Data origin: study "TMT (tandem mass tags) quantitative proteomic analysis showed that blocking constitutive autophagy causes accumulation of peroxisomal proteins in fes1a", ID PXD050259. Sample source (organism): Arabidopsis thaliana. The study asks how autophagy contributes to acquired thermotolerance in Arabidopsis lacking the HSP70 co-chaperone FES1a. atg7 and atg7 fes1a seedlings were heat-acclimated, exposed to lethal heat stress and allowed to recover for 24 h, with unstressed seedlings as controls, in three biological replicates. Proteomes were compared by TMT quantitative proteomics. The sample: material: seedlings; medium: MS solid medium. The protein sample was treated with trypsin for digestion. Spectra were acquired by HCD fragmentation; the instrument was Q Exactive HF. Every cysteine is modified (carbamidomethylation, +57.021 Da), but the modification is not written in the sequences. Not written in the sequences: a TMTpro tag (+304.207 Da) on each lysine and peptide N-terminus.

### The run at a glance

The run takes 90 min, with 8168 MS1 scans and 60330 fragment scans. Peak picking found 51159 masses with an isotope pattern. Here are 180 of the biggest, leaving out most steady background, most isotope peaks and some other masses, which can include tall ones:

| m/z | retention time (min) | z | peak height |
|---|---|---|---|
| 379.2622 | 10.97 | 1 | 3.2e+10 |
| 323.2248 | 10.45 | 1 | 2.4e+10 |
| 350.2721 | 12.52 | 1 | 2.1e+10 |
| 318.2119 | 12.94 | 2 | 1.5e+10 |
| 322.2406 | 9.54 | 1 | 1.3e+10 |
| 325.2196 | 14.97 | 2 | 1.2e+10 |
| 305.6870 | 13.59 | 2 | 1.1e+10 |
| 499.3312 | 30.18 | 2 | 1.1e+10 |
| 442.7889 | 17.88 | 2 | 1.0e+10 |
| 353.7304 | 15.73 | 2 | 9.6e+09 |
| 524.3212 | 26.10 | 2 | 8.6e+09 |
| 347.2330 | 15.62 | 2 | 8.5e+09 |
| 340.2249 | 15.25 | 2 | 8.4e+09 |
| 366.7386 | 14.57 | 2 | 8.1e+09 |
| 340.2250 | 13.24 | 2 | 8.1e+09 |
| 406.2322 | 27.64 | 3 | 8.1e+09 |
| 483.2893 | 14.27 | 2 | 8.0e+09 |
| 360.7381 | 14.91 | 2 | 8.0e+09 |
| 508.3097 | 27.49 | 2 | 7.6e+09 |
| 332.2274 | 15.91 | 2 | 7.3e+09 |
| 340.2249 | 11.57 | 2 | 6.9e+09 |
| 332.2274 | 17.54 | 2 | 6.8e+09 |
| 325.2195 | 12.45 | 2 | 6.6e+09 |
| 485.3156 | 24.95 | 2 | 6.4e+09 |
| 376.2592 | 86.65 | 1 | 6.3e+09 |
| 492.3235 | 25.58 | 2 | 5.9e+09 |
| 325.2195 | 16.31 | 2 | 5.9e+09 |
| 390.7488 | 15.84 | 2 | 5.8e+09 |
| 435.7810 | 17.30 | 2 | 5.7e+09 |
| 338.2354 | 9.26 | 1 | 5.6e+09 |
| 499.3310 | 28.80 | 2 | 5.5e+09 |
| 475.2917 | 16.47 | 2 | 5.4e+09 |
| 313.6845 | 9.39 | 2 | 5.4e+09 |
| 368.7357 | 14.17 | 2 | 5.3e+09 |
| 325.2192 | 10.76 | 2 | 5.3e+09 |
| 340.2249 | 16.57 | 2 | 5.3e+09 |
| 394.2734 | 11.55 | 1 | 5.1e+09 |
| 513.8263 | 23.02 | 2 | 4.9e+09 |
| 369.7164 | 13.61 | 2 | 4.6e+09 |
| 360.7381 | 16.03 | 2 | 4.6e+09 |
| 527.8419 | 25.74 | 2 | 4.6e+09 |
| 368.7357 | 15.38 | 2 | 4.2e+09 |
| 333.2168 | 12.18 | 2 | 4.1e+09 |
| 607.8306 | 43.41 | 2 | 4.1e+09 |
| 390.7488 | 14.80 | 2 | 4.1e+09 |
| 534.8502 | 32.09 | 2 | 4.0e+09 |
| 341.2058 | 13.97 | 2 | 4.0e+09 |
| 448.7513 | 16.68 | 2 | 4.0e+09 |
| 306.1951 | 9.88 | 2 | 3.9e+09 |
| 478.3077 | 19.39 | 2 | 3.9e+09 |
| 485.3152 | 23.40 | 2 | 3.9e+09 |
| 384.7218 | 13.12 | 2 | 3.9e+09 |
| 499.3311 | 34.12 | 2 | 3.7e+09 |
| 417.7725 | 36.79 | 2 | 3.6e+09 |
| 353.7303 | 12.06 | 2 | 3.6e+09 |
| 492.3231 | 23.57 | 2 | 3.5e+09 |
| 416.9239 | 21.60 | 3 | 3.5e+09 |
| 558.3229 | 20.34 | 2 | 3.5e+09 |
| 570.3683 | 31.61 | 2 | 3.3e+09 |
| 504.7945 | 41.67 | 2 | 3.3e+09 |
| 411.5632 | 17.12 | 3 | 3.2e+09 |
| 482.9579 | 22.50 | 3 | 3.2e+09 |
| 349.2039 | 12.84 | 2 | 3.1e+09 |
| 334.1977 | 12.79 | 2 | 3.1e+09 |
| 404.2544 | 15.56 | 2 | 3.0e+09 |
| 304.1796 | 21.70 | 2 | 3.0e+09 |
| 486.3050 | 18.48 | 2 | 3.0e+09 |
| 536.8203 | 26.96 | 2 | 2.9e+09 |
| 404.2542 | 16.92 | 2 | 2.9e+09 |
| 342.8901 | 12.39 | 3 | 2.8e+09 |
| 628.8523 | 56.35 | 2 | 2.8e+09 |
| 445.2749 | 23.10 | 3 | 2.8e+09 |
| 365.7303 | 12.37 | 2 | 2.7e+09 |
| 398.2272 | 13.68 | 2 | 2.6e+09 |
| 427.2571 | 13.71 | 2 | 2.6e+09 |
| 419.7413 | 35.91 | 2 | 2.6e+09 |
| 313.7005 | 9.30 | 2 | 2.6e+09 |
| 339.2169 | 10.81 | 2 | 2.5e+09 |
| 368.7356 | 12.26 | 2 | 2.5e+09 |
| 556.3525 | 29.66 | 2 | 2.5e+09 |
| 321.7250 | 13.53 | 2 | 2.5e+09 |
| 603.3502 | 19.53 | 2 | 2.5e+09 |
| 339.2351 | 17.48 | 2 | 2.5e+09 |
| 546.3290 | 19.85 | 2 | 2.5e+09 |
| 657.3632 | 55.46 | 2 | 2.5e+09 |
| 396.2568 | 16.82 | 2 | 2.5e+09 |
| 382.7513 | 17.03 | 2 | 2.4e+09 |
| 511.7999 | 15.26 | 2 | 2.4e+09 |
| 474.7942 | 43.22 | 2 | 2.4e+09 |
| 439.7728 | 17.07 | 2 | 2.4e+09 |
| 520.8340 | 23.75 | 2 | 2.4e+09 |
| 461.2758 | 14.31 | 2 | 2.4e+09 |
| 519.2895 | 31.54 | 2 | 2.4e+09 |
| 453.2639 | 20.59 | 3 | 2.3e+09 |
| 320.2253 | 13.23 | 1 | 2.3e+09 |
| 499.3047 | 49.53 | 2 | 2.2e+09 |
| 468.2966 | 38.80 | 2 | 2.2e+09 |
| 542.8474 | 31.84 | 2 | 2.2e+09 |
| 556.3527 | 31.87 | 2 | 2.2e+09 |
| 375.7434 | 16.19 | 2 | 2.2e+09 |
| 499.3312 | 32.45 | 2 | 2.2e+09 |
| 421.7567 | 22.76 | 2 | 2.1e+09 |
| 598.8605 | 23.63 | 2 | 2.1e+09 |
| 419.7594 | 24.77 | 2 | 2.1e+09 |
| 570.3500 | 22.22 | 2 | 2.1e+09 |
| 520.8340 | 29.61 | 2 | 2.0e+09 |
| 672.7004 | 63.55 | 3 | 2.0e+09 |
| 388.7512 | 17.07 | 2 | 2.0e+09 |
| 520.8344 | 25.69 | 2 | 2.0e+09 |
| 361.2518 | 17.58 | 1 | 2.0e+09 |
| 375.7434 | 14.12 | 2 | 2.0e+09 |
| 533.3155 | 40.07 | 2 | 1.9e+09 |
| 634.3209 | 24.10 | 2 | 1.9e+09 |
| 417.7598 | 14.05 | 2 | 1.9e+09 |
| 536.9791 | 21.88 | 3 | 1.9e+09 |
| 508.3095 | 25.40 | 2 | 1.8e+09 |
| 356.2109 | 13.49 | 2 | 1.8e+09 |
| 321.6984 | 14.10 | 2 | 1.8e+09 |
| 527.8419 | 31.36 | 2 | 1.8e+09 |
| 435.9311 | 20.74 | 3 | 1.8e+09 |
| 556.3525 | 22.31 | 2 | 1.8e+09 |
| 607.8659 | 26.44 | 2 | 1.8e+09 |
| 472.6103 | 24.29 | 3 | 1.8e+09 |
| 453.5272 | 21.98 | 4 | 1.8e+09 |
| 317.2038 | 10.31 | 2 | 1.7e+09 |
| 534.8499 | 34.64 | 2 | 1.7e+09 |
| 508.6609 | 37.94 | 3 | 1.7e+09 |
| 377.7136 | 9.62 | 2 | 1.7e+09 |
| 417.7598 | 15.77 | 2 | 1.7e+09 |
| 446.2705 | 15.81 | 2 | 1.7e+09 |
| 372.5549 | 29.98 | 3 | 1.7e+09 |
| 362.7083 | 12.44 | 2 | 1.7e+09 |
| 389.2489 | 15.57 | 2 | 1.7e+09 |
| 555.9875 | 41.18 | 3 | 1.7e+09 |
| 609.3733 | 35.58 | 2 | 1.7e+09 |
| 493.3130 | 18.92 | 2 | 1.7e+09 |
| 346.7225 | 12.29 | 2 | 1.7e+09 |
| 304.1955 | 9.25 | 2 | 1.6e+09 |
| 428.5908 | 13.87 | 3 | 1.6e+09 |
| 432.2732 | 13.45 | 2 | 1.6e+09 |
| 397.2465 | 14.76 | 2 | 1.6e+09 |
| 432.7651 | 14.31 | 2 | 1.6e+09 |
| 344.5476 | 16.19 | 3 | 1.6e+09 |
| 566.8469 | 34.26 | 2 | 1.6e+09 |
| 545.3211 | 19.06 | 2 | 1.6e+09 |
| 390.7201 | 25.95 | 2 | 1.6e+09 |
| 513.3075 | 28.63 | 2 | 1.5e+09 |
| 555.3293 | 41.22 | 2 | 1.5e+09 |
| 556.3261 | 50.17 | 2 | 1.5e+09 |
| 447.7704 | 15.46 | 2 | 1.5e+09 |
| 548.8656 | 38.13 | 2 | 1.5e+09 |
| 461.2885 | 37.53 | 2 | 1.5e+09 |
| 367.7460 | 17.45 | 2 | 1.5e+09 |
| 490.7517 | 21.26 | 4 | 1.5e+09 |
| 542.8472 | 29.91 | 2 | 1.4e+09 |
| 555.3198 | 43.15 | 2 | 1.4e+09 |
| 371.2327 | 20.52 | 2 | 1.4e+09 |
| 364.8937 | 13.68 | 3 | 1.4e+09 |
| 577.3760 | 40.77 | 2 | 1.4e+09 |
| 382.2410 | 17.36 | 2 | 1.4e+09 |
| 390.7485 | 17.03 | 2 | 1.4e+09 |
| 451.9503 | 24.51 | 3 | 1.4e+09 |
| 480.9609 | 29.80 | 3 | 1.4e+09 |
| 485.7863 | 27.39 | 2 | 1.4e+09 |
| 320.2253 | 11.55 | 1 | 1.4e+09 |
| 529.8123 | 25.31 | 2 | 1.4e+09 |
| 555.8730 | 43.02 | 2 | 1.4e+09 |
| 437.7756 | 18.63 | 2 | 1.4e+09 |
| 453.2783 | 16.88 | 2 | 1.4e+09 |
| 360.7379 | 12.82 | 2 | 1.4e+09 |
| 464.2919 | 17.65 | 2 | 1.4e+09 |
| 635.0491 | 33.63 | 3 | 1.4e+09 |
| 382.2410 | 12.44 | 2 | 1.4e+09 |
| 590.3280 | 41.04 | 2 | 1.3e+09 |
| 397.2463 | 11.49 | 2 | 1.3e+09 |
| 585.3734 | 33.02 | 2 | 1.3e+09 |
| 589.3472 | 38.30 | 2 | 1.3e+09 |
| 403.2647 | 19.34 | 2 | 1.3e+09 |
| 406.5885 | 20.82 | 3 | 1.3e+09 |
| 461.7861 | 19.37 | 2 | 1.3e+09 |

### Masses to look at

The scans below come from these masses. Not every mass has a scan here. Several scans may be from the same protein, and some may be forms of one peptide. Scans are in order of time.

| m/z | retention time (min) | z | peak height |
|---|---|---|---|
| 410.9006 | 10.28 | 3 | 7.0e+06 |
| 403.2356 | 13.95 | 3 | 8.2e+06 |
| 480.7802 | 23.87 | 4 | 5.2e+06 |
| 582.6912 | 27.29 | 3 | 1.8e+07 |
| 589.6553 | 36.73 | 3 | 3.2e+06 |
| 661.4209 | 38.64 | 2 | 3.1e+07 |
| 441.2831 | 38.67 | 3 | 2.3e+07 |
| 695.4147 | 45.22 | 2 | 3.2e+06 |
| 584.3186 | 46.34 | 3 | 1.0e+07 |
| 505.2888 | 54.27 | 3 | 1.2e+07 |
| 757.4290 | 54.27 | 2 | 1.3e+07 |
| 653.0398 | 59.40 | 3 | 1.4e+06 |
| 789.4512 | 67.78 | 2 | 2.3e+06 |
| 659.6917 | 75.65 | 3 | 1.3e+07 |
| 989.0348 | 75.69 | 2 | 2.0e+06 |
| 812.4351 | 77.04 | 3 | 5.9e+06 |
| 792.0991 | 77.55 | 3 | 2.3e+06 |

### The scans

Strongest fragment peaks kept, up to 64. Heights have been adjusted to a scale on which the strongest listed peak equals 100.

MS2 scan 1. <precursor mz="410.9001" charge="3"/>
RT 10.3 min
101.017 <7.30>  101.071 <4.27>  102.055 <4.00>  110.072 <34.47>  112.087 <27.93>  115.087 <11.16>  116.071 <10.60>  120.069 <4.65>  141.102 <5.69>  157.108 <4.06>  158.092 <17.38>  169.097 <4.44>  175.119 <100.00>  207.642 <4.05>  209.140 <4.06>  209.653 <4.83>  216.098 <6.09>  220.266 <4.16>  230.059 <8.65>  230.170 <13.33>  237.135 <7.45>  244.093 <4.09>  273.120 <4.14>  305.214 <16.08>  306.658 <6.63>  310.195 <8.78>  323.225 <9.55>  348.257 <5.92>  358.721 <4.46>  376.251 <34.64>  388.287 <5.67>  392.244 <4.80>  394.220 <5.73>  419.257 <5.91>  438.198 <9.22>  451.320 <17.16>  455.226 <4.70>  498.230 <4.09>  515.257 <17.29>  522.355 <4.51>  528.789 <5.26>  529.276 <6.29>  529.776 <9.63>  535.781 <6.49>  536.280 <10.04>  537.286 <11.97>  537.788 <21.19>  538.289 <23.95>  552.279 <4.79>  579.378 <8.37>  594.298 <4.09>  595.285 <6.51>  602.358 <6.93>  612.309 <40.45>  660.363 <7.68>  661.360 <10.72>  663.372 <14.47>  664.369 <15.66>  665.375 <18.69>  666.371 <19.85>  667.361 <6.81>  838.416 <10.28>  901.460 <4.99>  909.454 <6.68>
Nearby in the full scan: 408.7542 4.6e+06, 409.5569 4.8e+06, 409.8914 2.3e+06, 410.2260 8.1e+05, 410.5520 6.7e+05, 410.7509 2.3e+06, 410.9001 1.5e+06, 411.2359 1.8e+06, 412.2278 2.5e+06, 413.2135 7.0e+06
Assignments: y1 +R 175.119; y4 +PQD 515.257; y5 +P 612.309; y5^2 306.658; b1 +A 376.251; b3^2 +SR 310.195; b4^2 +P 358.721; b7^2 +PQD 528.789; y1-18 157.108; y1-17 158.092; y2-17 273.120; y4-17 498.230; y5-18 594.298; y5-17 595.285; y7-17 838.416; b3-17 602.358; a1 348.257; internal-PPQD 438.198; imm(Q) 101.071; imm(R-17) 112.087; whole tag 305.214
Top hit: ASRPPQDR
Reliability: 0.98

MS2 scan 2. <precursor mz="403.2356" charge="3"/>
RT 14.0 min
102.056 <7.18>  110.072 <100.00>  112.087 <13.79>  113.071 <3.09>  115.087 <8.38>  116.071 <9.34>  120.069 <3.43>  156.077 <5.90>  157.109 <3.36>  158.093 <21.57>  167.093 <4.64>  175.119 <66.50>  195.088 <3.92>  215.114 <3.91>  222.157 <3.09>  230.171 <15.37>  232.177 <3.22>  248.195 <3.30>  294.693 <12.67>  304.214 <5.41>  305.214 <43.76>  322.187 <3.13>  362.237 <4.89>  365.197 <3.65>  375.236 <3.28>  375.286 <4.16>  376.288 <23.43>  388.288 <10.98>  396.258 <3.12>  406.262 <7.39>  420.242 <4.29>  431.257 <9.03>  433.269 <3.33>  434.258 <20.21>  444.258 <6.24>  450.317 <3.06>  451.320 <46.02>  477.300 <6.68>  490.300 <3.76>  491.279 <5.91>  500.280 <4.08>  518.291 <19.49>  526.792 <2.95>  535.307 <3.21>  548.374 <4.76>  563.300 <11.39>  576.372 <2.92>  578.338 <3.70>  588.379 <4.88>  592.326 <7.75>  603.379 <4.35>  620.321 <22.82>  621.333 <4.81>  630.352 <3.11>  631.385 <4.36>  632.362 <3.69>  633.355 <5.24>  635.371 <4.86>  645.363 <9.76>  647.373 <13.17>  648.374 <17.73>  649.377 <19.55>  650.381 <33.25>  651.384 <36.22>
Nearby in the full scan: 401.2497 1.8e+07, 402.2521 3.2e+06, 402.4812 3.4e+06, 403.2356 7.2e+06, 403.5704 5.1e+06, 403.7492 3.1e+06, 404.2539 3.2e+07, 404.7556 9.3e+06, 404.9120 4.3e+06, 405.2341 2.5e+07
Assignments: none
Top hit: no reliable match

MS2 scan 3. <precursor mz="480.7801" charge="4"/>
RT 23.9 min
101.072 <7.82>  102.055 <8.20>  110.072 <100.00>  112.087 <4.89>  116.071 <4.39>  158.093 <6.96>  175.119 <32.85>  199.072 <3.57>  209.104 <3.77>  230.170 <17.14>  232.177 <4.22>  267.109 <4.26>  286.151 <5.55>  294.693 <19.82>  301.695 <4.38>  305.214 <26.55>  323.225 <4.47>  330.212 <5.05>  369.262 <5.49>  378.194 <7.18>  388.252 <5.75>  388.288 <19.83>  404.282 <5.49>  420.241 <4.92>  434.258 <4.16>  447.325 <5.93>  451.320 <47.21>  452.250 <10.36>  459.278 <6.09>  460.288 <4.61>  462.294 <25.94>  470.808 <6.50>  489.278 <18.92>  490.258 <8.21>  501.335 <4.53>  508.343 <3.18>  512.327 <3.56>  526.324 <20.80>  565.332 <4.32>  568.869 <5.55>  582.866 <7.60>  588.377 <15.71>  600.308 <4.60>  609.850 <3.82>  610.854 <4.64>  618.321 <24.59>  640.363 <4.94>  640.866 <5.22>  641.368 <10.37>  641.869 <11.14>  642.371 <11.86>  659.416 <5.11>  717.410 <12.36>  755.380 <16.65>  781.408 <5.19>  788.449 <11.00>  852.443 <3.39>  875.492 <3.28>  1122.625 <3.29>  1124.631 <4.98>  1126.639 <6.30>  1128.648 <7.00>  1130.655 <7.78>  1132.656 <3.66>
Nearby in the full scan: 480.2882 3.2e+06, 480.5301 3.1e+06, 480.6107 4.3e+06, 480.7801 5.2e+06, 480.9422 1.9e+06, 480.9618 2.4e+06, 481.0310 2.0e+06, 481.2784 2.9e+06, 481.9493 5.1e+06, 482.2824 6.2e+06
Assignments: y1 +R 175.119; y4 +SVQ 489.278; y5 +E 618.321; y6 +H 755.380; y6^2 378.194; b1^2 +K 369.262; b3^2 +AD 462.294; b4^2 +Q 526.324; b5^2 +L 582.866; y1-17 158.093; y2-17 286.151; y5-18 600.308; internal-HE 267.109; imm(Q) 101.072; imm(E) 102.055; imm(H) 110.072; imm(R-17) 112.087; whole tag 305.214
Top hit: KADQLHESVQR at M+1
Reliability: 0.99

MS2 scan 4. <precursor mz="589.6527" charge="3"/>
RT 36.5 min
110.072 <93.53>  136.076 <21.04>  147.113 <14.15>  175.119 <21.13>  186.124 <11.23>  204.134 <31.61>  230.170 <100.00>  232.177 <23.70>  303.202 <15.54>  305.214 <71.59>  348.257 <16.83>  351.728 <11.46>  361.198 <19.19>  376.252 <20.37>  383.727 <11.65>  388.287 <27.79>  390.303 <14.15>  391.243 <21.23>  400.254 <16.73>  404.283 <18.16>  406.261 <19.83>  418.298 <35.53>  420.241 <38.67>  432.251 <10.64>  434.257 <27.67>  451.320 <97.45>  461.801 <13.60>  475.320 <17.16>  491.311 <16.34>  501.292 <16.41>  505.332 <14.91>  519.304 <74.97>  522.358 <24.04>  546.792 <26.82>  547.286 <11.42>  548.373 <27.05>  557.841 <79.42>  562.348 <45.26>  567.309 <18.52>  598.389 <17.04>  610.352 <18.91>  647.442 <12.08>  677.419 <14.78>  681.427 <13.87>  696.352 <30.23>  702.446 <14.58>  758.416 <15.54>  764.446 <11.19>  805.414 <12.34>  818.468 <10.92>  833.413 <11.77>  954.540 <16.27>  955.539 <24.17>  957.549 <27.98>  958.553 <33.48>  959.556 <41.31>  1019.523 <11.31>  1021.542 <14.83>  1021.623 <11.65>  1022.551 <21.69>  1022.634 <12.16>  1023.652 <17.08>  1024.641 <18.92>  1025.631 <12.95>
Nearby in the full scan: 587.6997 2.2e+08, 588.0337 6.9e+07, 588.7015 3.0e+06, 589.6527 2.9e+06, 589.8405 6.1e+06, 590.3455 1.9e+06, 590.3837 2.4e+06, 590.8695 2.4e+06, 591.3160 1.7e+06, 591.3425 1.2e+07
Assignments: y1 +K 451.320; y2 +A 522.358; y4^2 +PM(ox) 383.727; y5^2 +P 432.251; b2 +FD 567.309; b3 +E 696.352; b4 +H 833.413; y2-17 505.332; y4-64 702.446; y4-64^2 351.728; y5-64^2 400.254; a4 805.414; imm(H) 110.072; whole tag 305.214
Top hit: FDEHAPPM(ox)AK
Reliability: 0.95

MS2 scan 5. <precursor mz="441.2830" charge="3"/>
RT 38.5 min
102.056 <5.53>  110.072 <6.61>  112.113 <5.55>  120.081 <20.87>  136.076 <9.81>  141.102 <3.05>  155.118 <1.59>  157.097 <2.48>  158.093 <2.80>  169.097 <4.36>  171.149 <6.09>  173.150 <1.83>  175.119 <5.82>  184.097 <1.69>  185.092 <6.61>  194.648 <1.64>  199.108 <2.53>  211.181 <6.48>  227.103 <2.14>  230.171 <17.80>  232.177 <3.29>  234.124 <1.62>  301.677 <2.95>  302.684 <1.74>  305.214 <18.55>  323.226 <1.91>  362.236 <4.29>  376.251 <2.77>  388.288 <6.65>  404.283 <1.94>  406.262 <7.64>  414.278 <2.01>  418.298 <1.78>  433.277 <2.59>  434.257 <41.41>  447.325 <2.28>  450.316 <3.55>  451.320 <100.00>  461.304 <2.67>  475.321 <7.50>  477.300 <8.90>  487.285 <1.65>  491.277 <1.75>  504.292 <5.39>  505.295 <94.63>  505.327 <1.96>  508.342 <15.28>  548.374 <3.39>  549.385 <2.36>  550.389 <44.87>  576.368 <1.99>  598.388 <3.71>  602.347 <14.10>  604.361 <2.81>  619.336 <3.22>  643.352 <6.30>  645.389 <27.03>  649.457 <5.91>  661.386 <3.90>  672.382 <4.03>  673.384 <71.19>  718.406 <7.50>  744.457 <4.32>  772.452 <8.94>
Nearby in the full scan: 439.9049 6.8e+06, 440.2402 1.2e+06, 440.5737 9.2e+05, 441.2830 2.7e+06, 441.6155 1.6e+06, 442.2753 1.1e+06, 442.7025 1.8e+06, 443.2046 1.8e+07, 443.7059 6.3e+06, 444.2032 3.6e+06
Assignments: y1 +K 451.320; y2 +V 550.389; y3 +V 649.457; b1 +E 434.257; b2 +A 505.295; b3 +P 602.347; b4 +A 673.384; b5 +V 772.452; b2-18 487.285; a1 406.262; a2 477.300; a4 645.389; a5 744.457; internal-AP-28 141.102; internal-AP 169.097; imm(E) 102.056; whole tag 305.214
Top hit: EAPAVVK
Reliability: 0.99

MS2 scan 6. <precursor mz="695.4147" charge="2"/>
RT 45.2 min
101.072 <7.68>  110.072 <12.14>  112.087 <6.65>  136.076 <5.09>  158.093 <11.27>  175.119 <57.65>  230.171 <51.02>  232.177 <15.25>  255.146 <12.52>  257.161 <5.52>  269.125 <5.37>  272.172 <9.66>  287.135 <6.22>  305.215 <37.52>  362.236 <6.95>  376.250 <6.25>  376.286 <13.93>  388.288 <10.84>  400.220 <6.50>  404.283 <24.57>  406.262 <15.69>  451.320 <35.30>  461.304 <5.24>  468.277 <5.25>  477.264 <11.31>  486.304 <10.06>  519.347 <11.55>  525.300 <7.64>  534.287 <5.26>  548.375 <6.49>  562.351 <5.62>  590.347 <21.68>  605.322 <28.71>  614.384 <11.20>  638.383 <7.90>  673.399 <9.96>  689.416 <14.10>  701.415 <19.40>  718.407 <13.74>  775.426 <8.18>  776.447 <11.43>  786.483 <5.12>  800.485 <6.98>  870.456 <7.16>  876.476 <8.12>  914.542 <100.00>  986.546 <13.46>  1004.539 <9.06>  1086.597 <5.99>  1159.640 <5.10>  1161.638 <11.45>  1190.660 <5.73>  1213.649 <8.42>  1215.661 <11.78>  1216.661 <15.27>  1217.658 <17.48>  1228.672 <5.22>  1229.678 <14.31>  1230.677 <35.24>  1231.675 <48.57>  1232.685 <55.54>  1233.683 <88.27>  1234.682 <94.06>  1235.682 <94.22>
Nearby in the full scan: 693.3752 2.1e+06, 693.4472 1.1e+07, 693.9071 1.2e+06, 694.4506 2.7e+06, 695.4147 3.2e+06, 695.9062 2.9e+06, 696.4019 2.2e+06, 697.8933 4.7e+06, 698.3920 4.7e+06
Assignments: y1 +K 451.320; y2 +Y 614.384; y3 +S 701.415; y4 +V 800.485; y6 +GE 986.546; b1 +V 404.283; b2 +G 461.304; b3 +E 590.347; b4 +V 689.416; b5 +S 776.447; a1 376.286; a3 562.351; imm(Y) 136.076; whole tag 305.215
Top hit: VGEVSYK
Reliability: 0.99

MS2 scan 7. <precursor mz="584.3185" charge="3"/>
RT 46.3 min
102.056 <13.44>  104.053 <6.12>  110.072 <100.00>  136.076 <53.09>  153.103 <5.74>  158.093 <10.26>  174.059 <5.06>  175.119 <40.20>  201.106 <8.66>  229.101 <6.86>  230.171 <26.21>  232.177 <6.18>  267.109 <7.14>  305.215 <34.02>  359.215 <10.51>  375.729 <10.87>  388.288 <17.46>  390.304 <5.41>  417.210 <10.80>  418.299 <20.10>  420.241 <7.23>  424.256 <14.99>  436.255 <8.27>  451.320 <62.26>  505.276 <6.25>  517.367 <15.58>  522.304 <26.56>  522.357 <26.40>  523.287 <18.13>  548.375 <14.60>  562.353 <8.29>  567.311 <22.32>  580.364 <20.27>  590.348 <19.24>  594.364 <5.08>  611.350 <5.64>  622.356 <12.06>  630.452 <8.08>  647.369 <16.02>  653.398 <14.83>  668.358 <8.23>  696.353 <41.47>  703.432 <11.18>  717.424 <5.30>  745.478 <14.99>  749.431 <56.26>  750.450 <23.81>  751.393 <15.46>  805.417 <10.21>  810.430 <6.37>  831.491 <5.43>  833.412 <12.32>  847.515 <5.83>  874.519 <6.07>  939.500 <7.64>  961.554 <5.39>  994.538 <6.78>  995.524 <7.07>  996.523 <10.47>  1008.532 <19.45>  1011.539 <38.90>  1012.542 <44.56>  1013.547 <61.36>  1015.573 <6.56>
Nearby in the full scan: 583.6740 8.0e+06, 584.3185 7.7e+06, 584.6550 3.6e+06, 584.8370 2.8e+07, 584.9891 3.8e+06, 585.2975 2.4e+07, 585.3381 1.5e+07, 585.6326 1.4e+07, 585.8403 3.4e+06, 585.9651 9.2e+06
Relative to scan 4, the neutral mass is about 16.00 Da lighter. Shared peaks include scan 4's b2, b3, b4, y1 and y2. Moved by the same mass, divided by the ion's charge: scan 4's y4^2 to 375.729, y5^2 to 424.256.
Assignments: y1 +K 451.320; y2 +A 522.357; y3 +M 653.398; y4 +P 750.450; y4^2 375.729; y5^2 +P 424.256; b2 +FD 567.311; b3 +E 696.353; b4 +H 833.412; b4^2 417.210; a3 668.358; a4 805.417; imm(E) 102.056; imm(M) 104.053; imm(H) 110.072; whole tag 305.215
Top hit: FDEHAPPMAK
Reliability: 0.99

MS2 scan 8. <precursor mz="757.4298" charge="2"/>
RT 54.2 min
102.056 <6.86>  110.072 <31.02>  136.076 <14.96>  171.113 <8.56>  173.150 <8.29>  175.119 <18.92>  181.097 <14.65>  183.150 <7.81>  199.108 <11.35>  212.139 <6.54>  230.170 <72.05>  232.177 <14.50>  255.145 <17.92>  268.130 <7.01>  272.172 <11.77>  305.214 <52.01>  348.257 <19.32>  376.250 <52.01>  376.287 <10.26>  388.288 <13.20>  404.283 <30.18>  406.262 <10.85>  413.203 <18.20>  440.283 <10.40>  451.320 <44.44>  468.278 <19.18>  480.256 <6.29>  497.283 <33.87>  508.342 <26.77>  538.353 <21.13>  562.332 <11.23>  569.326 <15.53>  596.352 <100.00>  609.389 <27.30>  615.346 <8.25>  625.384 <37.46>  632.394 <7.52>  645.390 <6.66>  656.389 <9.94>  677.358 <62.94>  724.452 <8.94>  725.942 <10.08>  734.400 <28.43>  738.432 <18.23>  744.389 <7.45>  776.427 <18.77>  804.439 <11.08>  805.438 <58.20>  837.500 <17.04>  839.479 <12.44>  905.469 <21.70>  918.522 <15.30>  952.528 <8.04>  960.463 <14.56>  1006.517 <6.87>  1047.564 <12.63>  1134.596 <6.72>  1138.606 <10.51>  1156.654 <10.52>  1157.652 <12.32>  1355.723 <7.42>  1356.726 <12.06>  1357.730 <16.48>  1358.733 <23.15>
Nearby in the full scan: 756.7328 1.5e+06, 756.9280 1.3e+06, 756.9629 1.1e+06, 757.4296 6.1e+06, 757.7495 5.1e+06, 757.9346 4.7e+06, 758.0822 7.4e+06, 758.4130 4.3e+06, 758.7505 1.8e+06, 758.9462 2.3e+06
Assignments: y1 +K 451.320; y2 +G 508.342; y3 +T 609.389; y4 +E 738.432; y5 +V 837.500; y6 +D 952.528; y7 +W 1138.606; b1 +A 376.250; b2 +W 562.332; b3 +D 677.358; b4 +V 776.427; b5 +E 905.469; b6 +T 1006.517; a1 348.257; imm(E) 102.056; whole tag 305.214
Top hit: AWDVETGK
Reliability: 0.99
Likely interfering peptide: YFETDAPKDVPGAPR (3+, m/z 757.75): y1 175.119; y2 272.172; y5 497.283; y6 596.352; b2 615.346; b3 744.389; b5 960.463

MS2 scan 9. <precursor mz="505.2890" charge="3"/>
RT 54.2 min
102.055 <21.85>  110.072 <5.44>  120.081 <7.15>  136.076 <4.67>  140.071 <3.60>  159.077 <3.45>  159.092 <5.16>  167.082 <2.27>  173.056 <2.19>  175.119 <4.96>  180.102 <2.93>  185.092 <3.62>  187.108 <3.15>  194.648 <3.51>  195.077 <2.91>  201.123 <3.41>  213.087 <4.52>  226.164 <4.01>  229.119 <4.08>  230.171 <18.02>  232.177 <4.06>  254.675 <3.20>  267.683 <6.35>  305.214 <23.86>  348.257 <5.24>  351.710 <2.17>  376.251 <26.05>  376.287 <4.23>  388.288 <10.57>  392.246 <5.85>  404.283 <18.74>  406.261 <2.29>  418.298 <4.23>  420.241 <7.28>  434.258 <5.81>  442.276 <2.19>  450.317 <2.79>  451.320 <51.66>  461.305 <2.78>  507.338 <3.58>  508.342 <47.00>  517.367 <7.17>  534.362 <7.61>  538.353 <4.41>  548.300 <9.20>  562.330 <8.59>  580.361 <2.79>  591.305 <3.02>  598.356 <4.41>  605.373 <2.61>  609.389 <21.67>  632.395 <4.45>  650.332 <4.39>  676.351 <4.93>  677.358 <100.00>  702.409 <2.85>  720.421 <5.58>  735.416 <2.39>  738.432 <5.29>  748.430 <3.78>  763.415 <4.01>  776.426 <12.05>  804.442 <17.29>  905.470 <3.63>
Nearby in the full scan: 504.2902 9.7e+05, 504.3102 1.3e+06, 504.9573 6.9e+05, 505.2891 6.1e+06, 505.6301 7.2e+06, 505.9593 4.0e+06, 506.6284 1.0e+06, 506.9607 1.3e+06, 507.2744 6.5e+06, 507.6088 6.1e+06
The same neutral mass as scan 8, at another charge and at about the same time. Recurring here: that scan's b2, b3, b4, b5, y1, y2, y3 and y4.
Assignments: y1 +K 451.320; y1^2 226.164; y2 +G 508.342; y2^2 254.675; y3 +T 609.389; y4 +E 738.432; b1 +A 376.251; b2 +W 562.330; b3 +D 677.358; b4 +V 776.426; b5 +E 905.470; y4-18 720.421; a1 348.257; a4 748.430; internal-TG 159.077; internal-VE-28 201.123; internal-VE 229.119; imm(E) 102.055; imm(W) 159.092; whole tag 305.214
Top hit: AWDVETGK
Reliability: 0.99

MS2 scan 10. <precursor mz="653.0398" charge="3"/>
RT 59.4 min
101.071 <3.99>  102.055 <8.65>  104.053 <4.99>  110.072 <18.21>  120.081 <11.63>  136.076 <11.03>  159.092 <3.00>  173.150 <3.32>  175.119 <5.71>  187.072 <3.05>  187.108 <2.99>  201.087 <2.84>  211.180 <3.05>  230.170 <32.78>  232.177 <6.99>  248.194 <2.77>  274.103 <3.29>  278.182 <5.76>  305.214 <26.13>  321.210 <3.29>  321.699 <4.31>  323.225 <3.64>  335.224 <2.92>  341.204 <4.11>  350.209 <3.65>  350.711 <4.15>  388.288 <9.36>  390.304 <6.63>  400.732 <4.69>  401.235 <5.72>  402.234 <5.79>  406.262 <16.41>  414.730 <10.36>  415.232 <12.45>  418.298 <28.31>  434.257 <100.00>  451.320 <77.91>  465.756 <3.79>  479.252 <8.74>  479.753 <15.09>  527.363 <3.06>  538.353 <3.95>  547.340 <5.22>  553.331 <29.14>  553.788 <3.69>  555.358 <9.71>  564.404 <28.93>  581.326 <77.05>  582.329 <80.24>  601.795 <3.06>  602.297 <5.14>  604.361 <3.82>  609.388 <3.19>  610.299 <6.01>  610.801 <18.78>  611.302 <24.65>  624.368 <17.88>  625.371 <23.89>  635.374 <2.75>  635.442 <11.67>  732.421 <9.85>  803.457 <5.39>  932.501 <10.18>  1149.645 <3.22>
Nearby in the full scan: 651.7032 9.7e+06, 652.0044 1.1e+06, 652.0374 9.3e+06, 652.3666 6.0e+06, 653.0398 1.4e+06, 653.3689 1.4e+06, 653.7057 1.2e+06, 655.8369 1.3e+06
Assignments: y1 +K 451.320; y2 +L 564.404; b1 +I 418.298; b2 +E 547.340; b3 +G 604.361; b4 +Q 732.421; b5 +A 803.457; b6 +E 932.501; a1 390.304; imm(Q) 101.071; imm(E) 102.055; imm(M) 104.053; whole tag 305.214
Top hit: IEGQAEMGSSVLK
Reliability: 0.90

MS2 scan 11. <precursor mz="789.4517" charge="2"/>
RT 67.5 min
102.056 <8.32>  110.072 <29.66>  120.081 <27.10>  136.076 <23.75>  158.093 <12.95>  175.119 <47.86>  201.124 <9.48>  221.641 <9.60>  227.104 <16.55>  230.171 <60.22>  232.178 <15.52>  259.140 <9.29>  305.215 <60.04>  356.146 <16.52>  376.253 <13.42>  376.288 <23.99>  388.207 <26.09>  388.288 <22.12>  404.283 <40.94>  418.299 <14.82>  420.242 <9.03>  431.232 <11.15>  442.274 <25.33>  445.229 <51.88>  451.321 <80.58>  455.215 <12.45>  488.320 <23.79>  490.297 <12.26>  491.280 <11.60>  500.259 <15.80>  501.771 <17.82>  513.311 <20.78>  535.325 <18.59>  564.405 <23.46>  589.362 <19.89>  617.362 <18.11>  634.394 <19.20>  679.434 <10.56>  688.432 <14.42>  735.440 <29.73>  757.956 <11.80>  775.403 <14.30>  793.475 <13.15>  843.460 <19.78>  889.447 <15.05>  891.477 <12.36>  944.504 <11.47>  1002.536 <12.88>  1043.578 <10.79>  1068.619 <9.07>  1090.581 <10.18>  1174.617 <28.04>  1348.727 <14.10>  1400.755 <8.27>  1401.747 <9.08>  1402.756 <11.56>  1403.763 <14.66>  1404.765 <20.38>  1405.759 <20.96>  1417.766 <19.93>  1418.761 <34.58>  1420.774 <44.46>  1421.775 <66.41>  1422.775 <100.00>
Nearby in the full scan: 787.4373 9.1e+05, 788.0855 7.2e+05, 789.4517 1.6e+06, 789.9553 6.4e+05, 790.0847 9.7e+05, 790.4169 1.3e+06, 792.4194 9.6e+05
Assignments: y1 +R 175.119; y4 +VIT 488.320; y5 +E 617.362; y7 +PE 843.460; y8 +T 944.504; y9 +V 1043.578; y10 +M 1174.617; b1 +V 404.283; b2 +M 535.325; b3 +V 634.394; b4 +T 735.440; b7 +PEE 1090.581; y1-17 158.093; y2-17 259.140; a1 376.288; internal-PEE 356.146; internal-PEEV 455.215; imm(E) 102.056; whole tag 305.215
Top hit: VMVTPEEVITR
Reliability: 0.99

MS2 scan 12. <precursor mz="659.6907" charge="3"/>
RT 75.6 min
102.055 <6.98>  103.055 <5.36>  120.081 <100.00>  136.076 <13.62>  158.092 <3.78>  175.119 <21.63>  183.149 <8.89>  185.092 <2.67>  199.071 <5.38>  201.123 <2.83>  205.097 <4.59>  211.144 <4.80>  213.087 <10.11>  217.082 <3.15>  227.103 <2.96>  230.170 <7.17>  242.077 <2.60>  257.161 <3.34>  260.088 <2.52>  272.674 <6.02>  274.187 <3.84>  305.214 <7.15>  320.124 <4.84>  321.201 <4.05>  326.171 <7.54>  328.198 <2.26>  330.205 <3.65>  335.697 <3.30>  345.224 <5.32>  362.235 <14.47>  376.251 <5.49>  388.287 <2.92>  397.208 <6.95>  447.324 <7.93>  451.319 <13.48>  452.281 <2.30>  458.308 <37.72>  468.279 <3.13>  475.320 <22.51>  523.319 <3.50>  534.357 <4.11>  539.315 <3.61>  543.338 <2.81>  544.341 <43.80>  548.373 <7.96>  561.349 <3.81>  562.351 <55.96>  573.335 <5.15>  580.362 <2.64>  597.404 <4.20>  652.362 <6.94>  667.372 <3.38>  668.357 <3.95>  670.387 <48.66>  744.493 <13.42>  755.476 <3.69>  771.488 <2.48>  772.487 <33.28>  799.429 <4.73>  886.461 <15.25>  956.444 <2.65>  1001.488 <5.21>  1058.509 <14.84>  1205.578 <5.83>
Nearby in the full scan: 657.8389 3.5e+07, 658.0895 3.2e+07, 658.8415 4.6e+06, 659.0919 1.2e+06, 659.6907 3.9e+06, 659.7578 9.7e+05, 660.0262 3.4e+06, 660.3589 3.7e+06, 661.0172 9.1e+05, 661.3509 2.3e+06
Assignments: y1 +R 175.119; y2 +V 274.187; y3 +A 345.224; y4 +L 458.308; y5 +D 573.335; y6 +P 670.387; y6^2 335.697; y7 +E 799.429; y8 +S 886.461; y9 +D 1001.488; y10 +G 1058.509; y11 +F 1205.578; b1 +G 362.235; b2 +I 475.320; b3 +S 562.351; b5 +PL 772.487; y1-17 158.092; y2-17 257.161; y3-17 328.198; b3-18 544.341; a2 447.324; a3 534.357; a5 744.493; internal-PL-28 183.149; internal-SP 185.092; internal-SE-18 199.071; internal-IS 201.123; internal-FG 205.097; internal-PL 211.144; internal-PD 213.087; internal-SE 217.082; internal-EP 227.103; internal-GDS-18 242.077; internal-GDS 260.088; internal-FGD 320.124; internal-PDL 326.171; internal-PDLA 397.208; imm(E) 102.055; imm(F) 120.081; whole tag 305.214
Top hit: GISPLFGDSEPDLAVR
Reliability: 0.99

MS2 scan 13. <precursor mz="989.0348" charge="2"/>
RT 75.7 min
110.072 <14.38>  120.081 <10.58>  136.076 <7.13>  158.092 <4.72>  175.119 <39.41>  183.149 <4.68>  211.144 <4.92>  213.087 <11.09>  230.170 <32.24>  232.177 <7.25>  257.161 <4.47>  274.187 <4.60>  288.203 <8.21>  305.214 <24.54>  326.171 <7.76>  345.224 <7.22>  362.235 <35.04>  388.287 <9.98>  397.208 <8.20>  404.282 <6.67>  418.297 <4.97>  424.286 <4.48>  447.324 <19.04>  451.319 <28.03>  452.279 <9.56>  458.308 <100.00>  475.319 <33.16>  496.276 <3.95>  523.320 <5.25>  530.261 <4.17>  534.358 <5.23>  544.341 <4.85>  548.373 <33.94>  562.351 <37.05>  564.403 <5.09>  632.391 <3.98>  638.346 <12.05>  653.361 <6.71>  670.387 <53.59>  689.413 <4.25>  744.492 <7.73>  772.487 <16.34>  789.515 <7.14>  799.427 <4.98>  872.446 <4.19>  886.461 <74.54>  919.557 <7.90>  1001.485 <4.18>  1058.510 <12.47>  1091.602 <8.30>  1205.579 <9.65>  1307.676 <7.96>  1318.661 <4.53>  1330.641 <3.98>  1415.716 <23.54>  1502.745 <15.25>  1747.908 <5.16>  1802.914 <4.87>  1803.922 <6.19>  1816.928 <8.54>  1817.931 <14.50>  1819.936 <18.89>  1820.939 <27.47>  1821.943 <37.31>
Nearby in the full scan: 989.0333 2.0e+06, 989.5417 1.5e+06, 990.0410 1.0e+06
The same neutral mass as scan 12, at another charge and at about the same time. The peaks in common include scan 12's y3, y4, y6, y7, y8, y9, y10 and y11.
Assignments: y1 +R 175.119; y2 +V 274.187; y3 +A 345.224; y4 +L 458.308; y6 +PD 670.387; y7 +E 799.427; y8 +S 886.461; y9 +D 1001.485; y10 +G 1058.510; y11 +F 1205.579; y12 +L 1318.661; y13 +P 1415.716; y14 +S 1502.745; b1 +G 362.235; b2 +I 475.319; b3 +S 562.351; b5 +PL 772.487; b6 +F 919.557; b8 +GD 1091.602; b10 +SE 1307.676; y1-17 158.092; y2-17 257.161; y6-17 653.361; b3-18 544.341; a2 447.324; a3 534.358; a5 744.492; internal-PL-28 183.149; internal-PL 211.144; internal-PD 213.087; internal-PDL 326.171; internal-PDLA 397.208; internal-PDLAV 496.276; internal-PLFGD 530.261; imm(F) 120.081; whole tag 305.214
Top hit: GISPLFGDSEPDLAVR
Reliability: 0.99

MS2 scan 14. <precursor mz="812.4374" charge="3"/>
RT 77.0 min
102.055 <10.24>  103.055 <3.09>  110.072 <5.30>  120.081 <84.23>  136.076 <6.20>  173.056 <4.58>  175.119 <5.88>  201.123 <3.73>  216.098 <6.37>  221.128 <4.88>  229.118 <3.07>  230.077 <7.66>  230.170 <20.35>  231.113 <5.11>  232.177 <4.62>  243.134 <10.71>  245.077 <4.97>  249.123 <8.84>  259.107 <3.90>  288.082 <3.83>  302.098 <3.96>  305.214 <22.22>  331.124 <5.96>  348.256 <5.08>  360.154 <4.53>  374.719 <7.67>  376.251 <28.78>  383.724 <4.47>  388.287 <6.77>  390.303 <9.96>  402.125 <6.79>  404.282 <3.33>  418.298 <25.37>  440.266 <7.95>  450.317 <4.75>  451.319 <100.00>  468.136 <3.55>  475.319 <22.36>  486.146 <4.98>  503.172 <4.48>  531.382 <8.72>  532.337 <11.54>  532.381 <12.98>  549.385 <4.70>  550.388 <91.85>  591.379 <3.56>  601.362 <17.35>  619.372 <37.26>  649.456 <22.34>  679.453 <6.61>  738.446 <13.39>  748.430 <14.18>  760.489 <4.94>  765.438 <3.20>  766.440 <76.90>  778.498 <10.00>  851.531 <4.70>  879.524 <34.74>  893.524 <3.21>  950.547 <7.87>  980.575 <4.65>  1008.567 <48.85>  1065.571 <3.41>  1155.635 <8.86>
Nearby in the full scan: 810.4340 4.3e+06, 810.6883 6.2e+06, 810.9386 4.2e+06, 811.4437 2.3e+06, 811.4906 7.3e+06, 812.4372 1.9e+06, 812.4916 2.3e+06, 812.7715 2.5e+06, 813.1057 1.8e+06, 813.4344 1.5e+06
Assignments: y1 +K 451.319; y2 +V 550.388; y3 +V 649.456; y4 +E 778.498; y5 +D 893.524; y6 +G 950.547; y7 +D 1065.571; b1 +A 376.251; b2 +V 475.319; b3 +G 532.337; b4 +S 619.372; b5 +F 766.440; b6 +L 879.524; b7 +E 1008.567; b8 +F 1155.635; y4-18 760.489; b4-18 601.362; b5-18 748.430; a1 348.256; a4 591.379; a5 738.446; a6 851.531; a7 980.575; internal-DG 173.056; internal-EV-28 201.123; internal-TN 216.098; internal-FT-28 221.128; internal-EV 229.118; internal-ND 230.077; internal-FT-18 231.113; internal-LE 243.134; internal-DE 245.077; internal-FT 249.123; internal-DGD 288.082; internal-GDE 302.098; internal-TND 331.124; internal-NDGD 402.125; imm(E) 102.055; imm(F) 120.081; whole tag 305.214
Top hit: AVGSFLEFTNDGDEVVK
Reliability: 0.99

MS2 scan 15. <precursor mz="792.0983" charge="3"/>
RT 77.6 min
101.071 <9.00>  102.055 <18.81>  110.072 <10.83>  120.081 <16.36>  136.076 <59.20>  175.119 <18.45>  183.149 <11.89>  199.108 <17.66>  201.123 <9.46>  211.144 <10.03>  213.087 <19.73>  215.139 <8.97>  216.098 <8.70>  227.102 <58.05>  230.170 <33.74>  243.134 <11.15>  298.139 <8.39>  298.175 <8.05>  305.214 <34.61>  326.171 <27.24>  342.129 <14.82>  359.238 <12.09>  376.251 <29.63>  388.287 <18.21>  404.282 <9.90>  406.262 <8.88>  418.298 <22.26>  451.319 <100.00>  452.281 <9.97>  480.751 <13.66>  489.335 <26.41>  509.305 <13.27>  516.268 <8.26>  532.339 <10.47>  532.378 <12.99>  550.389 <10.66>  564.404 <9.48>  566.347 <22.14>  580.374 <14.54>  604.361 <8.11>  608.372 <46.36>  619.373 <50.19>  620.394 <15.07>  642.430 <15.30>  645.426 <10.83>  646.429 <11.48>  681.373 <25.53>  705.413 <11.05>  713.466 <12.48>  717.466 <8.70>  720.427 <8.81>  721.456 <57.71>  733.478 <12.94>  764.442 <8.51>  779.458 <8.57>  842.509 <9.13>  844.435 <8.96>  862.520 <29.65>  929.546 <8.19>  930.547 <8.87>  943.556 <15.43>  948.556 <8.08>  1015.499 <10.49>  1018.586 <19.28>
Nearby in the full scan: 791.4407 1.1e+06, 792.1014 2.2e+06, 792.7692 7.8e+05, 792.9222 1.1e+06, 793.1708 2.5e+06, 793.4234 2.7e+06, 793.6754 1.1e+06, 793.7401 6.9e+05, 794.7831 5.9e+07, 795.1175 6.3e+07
Assignments: y1 +K 451.319; y2 +D 566.347; y3 +D 681.373; y4 +Y 844.435; y6 +GN 1015.499; b1 +F 452.281; b2 +G 509.305; b3 +V 608.372; b4 +L 721.456; b7 +APE 1018.586; a3 580.374; internal-APE 298.139; internal-PEV 326.171; imm(E) 102.055; imm(F) 120.081; imm(Y) 136.076; whole tag 305.214
Top hit: FGVLAPEVLEGNYDDK
Reliability: 0.99

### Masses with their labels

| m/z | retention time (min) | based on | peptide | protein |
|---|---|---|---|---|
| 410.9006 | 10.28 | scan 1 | ASRPPQDR | IMB4 |
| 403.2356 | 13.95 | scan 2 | unknown | - |
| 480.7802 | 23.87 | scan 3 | KADQLHESVQR at M+1 | XI-K |
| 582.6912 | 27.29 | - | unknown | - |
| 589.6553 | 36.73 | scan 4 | FDEHAPPM(ox)AK | At1g67360 |
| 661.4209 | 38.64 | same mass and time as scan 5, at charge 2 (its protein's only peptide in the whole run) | EAPAVVK | COX5B-2 (rests on one peptide) |
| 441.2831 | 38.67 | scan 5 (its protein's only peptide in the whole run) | EAPAVVK | COX5B-2 (rests on one peptide) |
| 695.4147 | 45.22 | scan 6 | VGEVSYK | At1g67360 |
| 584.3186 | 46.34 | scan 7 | FDEHAPPMAK | At1g67360 |
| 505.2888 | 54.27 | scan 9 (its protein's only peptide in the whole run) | AWDVETGK | At2g43770 (O22826) (rests on one peptide) |
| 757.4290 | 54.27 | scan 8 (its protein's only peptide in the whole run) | AWDVETGK | At2g43770 (O22826) (rests on one peptide) |
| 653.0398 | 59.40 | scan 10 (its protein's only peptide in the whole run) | IEGQAEMGSSVLK | SUVH9 (rests on one peptide) |
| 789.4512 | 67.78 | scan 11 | VMVTPEEVITR | XI-K |
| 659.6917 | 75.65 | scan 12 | GISPLFGDSEPDLAVR | IMB4 |
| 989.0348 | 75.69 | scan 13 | GISPLFGDSEPDLAVR | IMB4 |
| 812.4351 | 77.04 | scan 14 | AVGSFLEFTNDGDEVVK | IMB4 |
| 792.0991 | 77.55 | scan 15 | FGVLAPEVLEGNYDDK | XI-K |

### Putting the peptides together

- Scans 1, 12, 13 and 14: 3 peptides of ARM repeat superfamily protein (IMB4, Q8W498). These scans cover residues 183-199, 834-841 and 910-925 of its 1048 residues.
- Scans 3, 11 and 15: 3 peptides of Myosin-17 (XI-K, F4K5J1). These scans cover residues 376-386, 680-695 and 1023-1033 of its 1531 residues.
- Scans 4, 6 and 7: 2 peptides of REF/SRPP-like protein At1g67360 (At1g67360, Q9FYF7). These scans cover residues 81-97 of its 240 residues.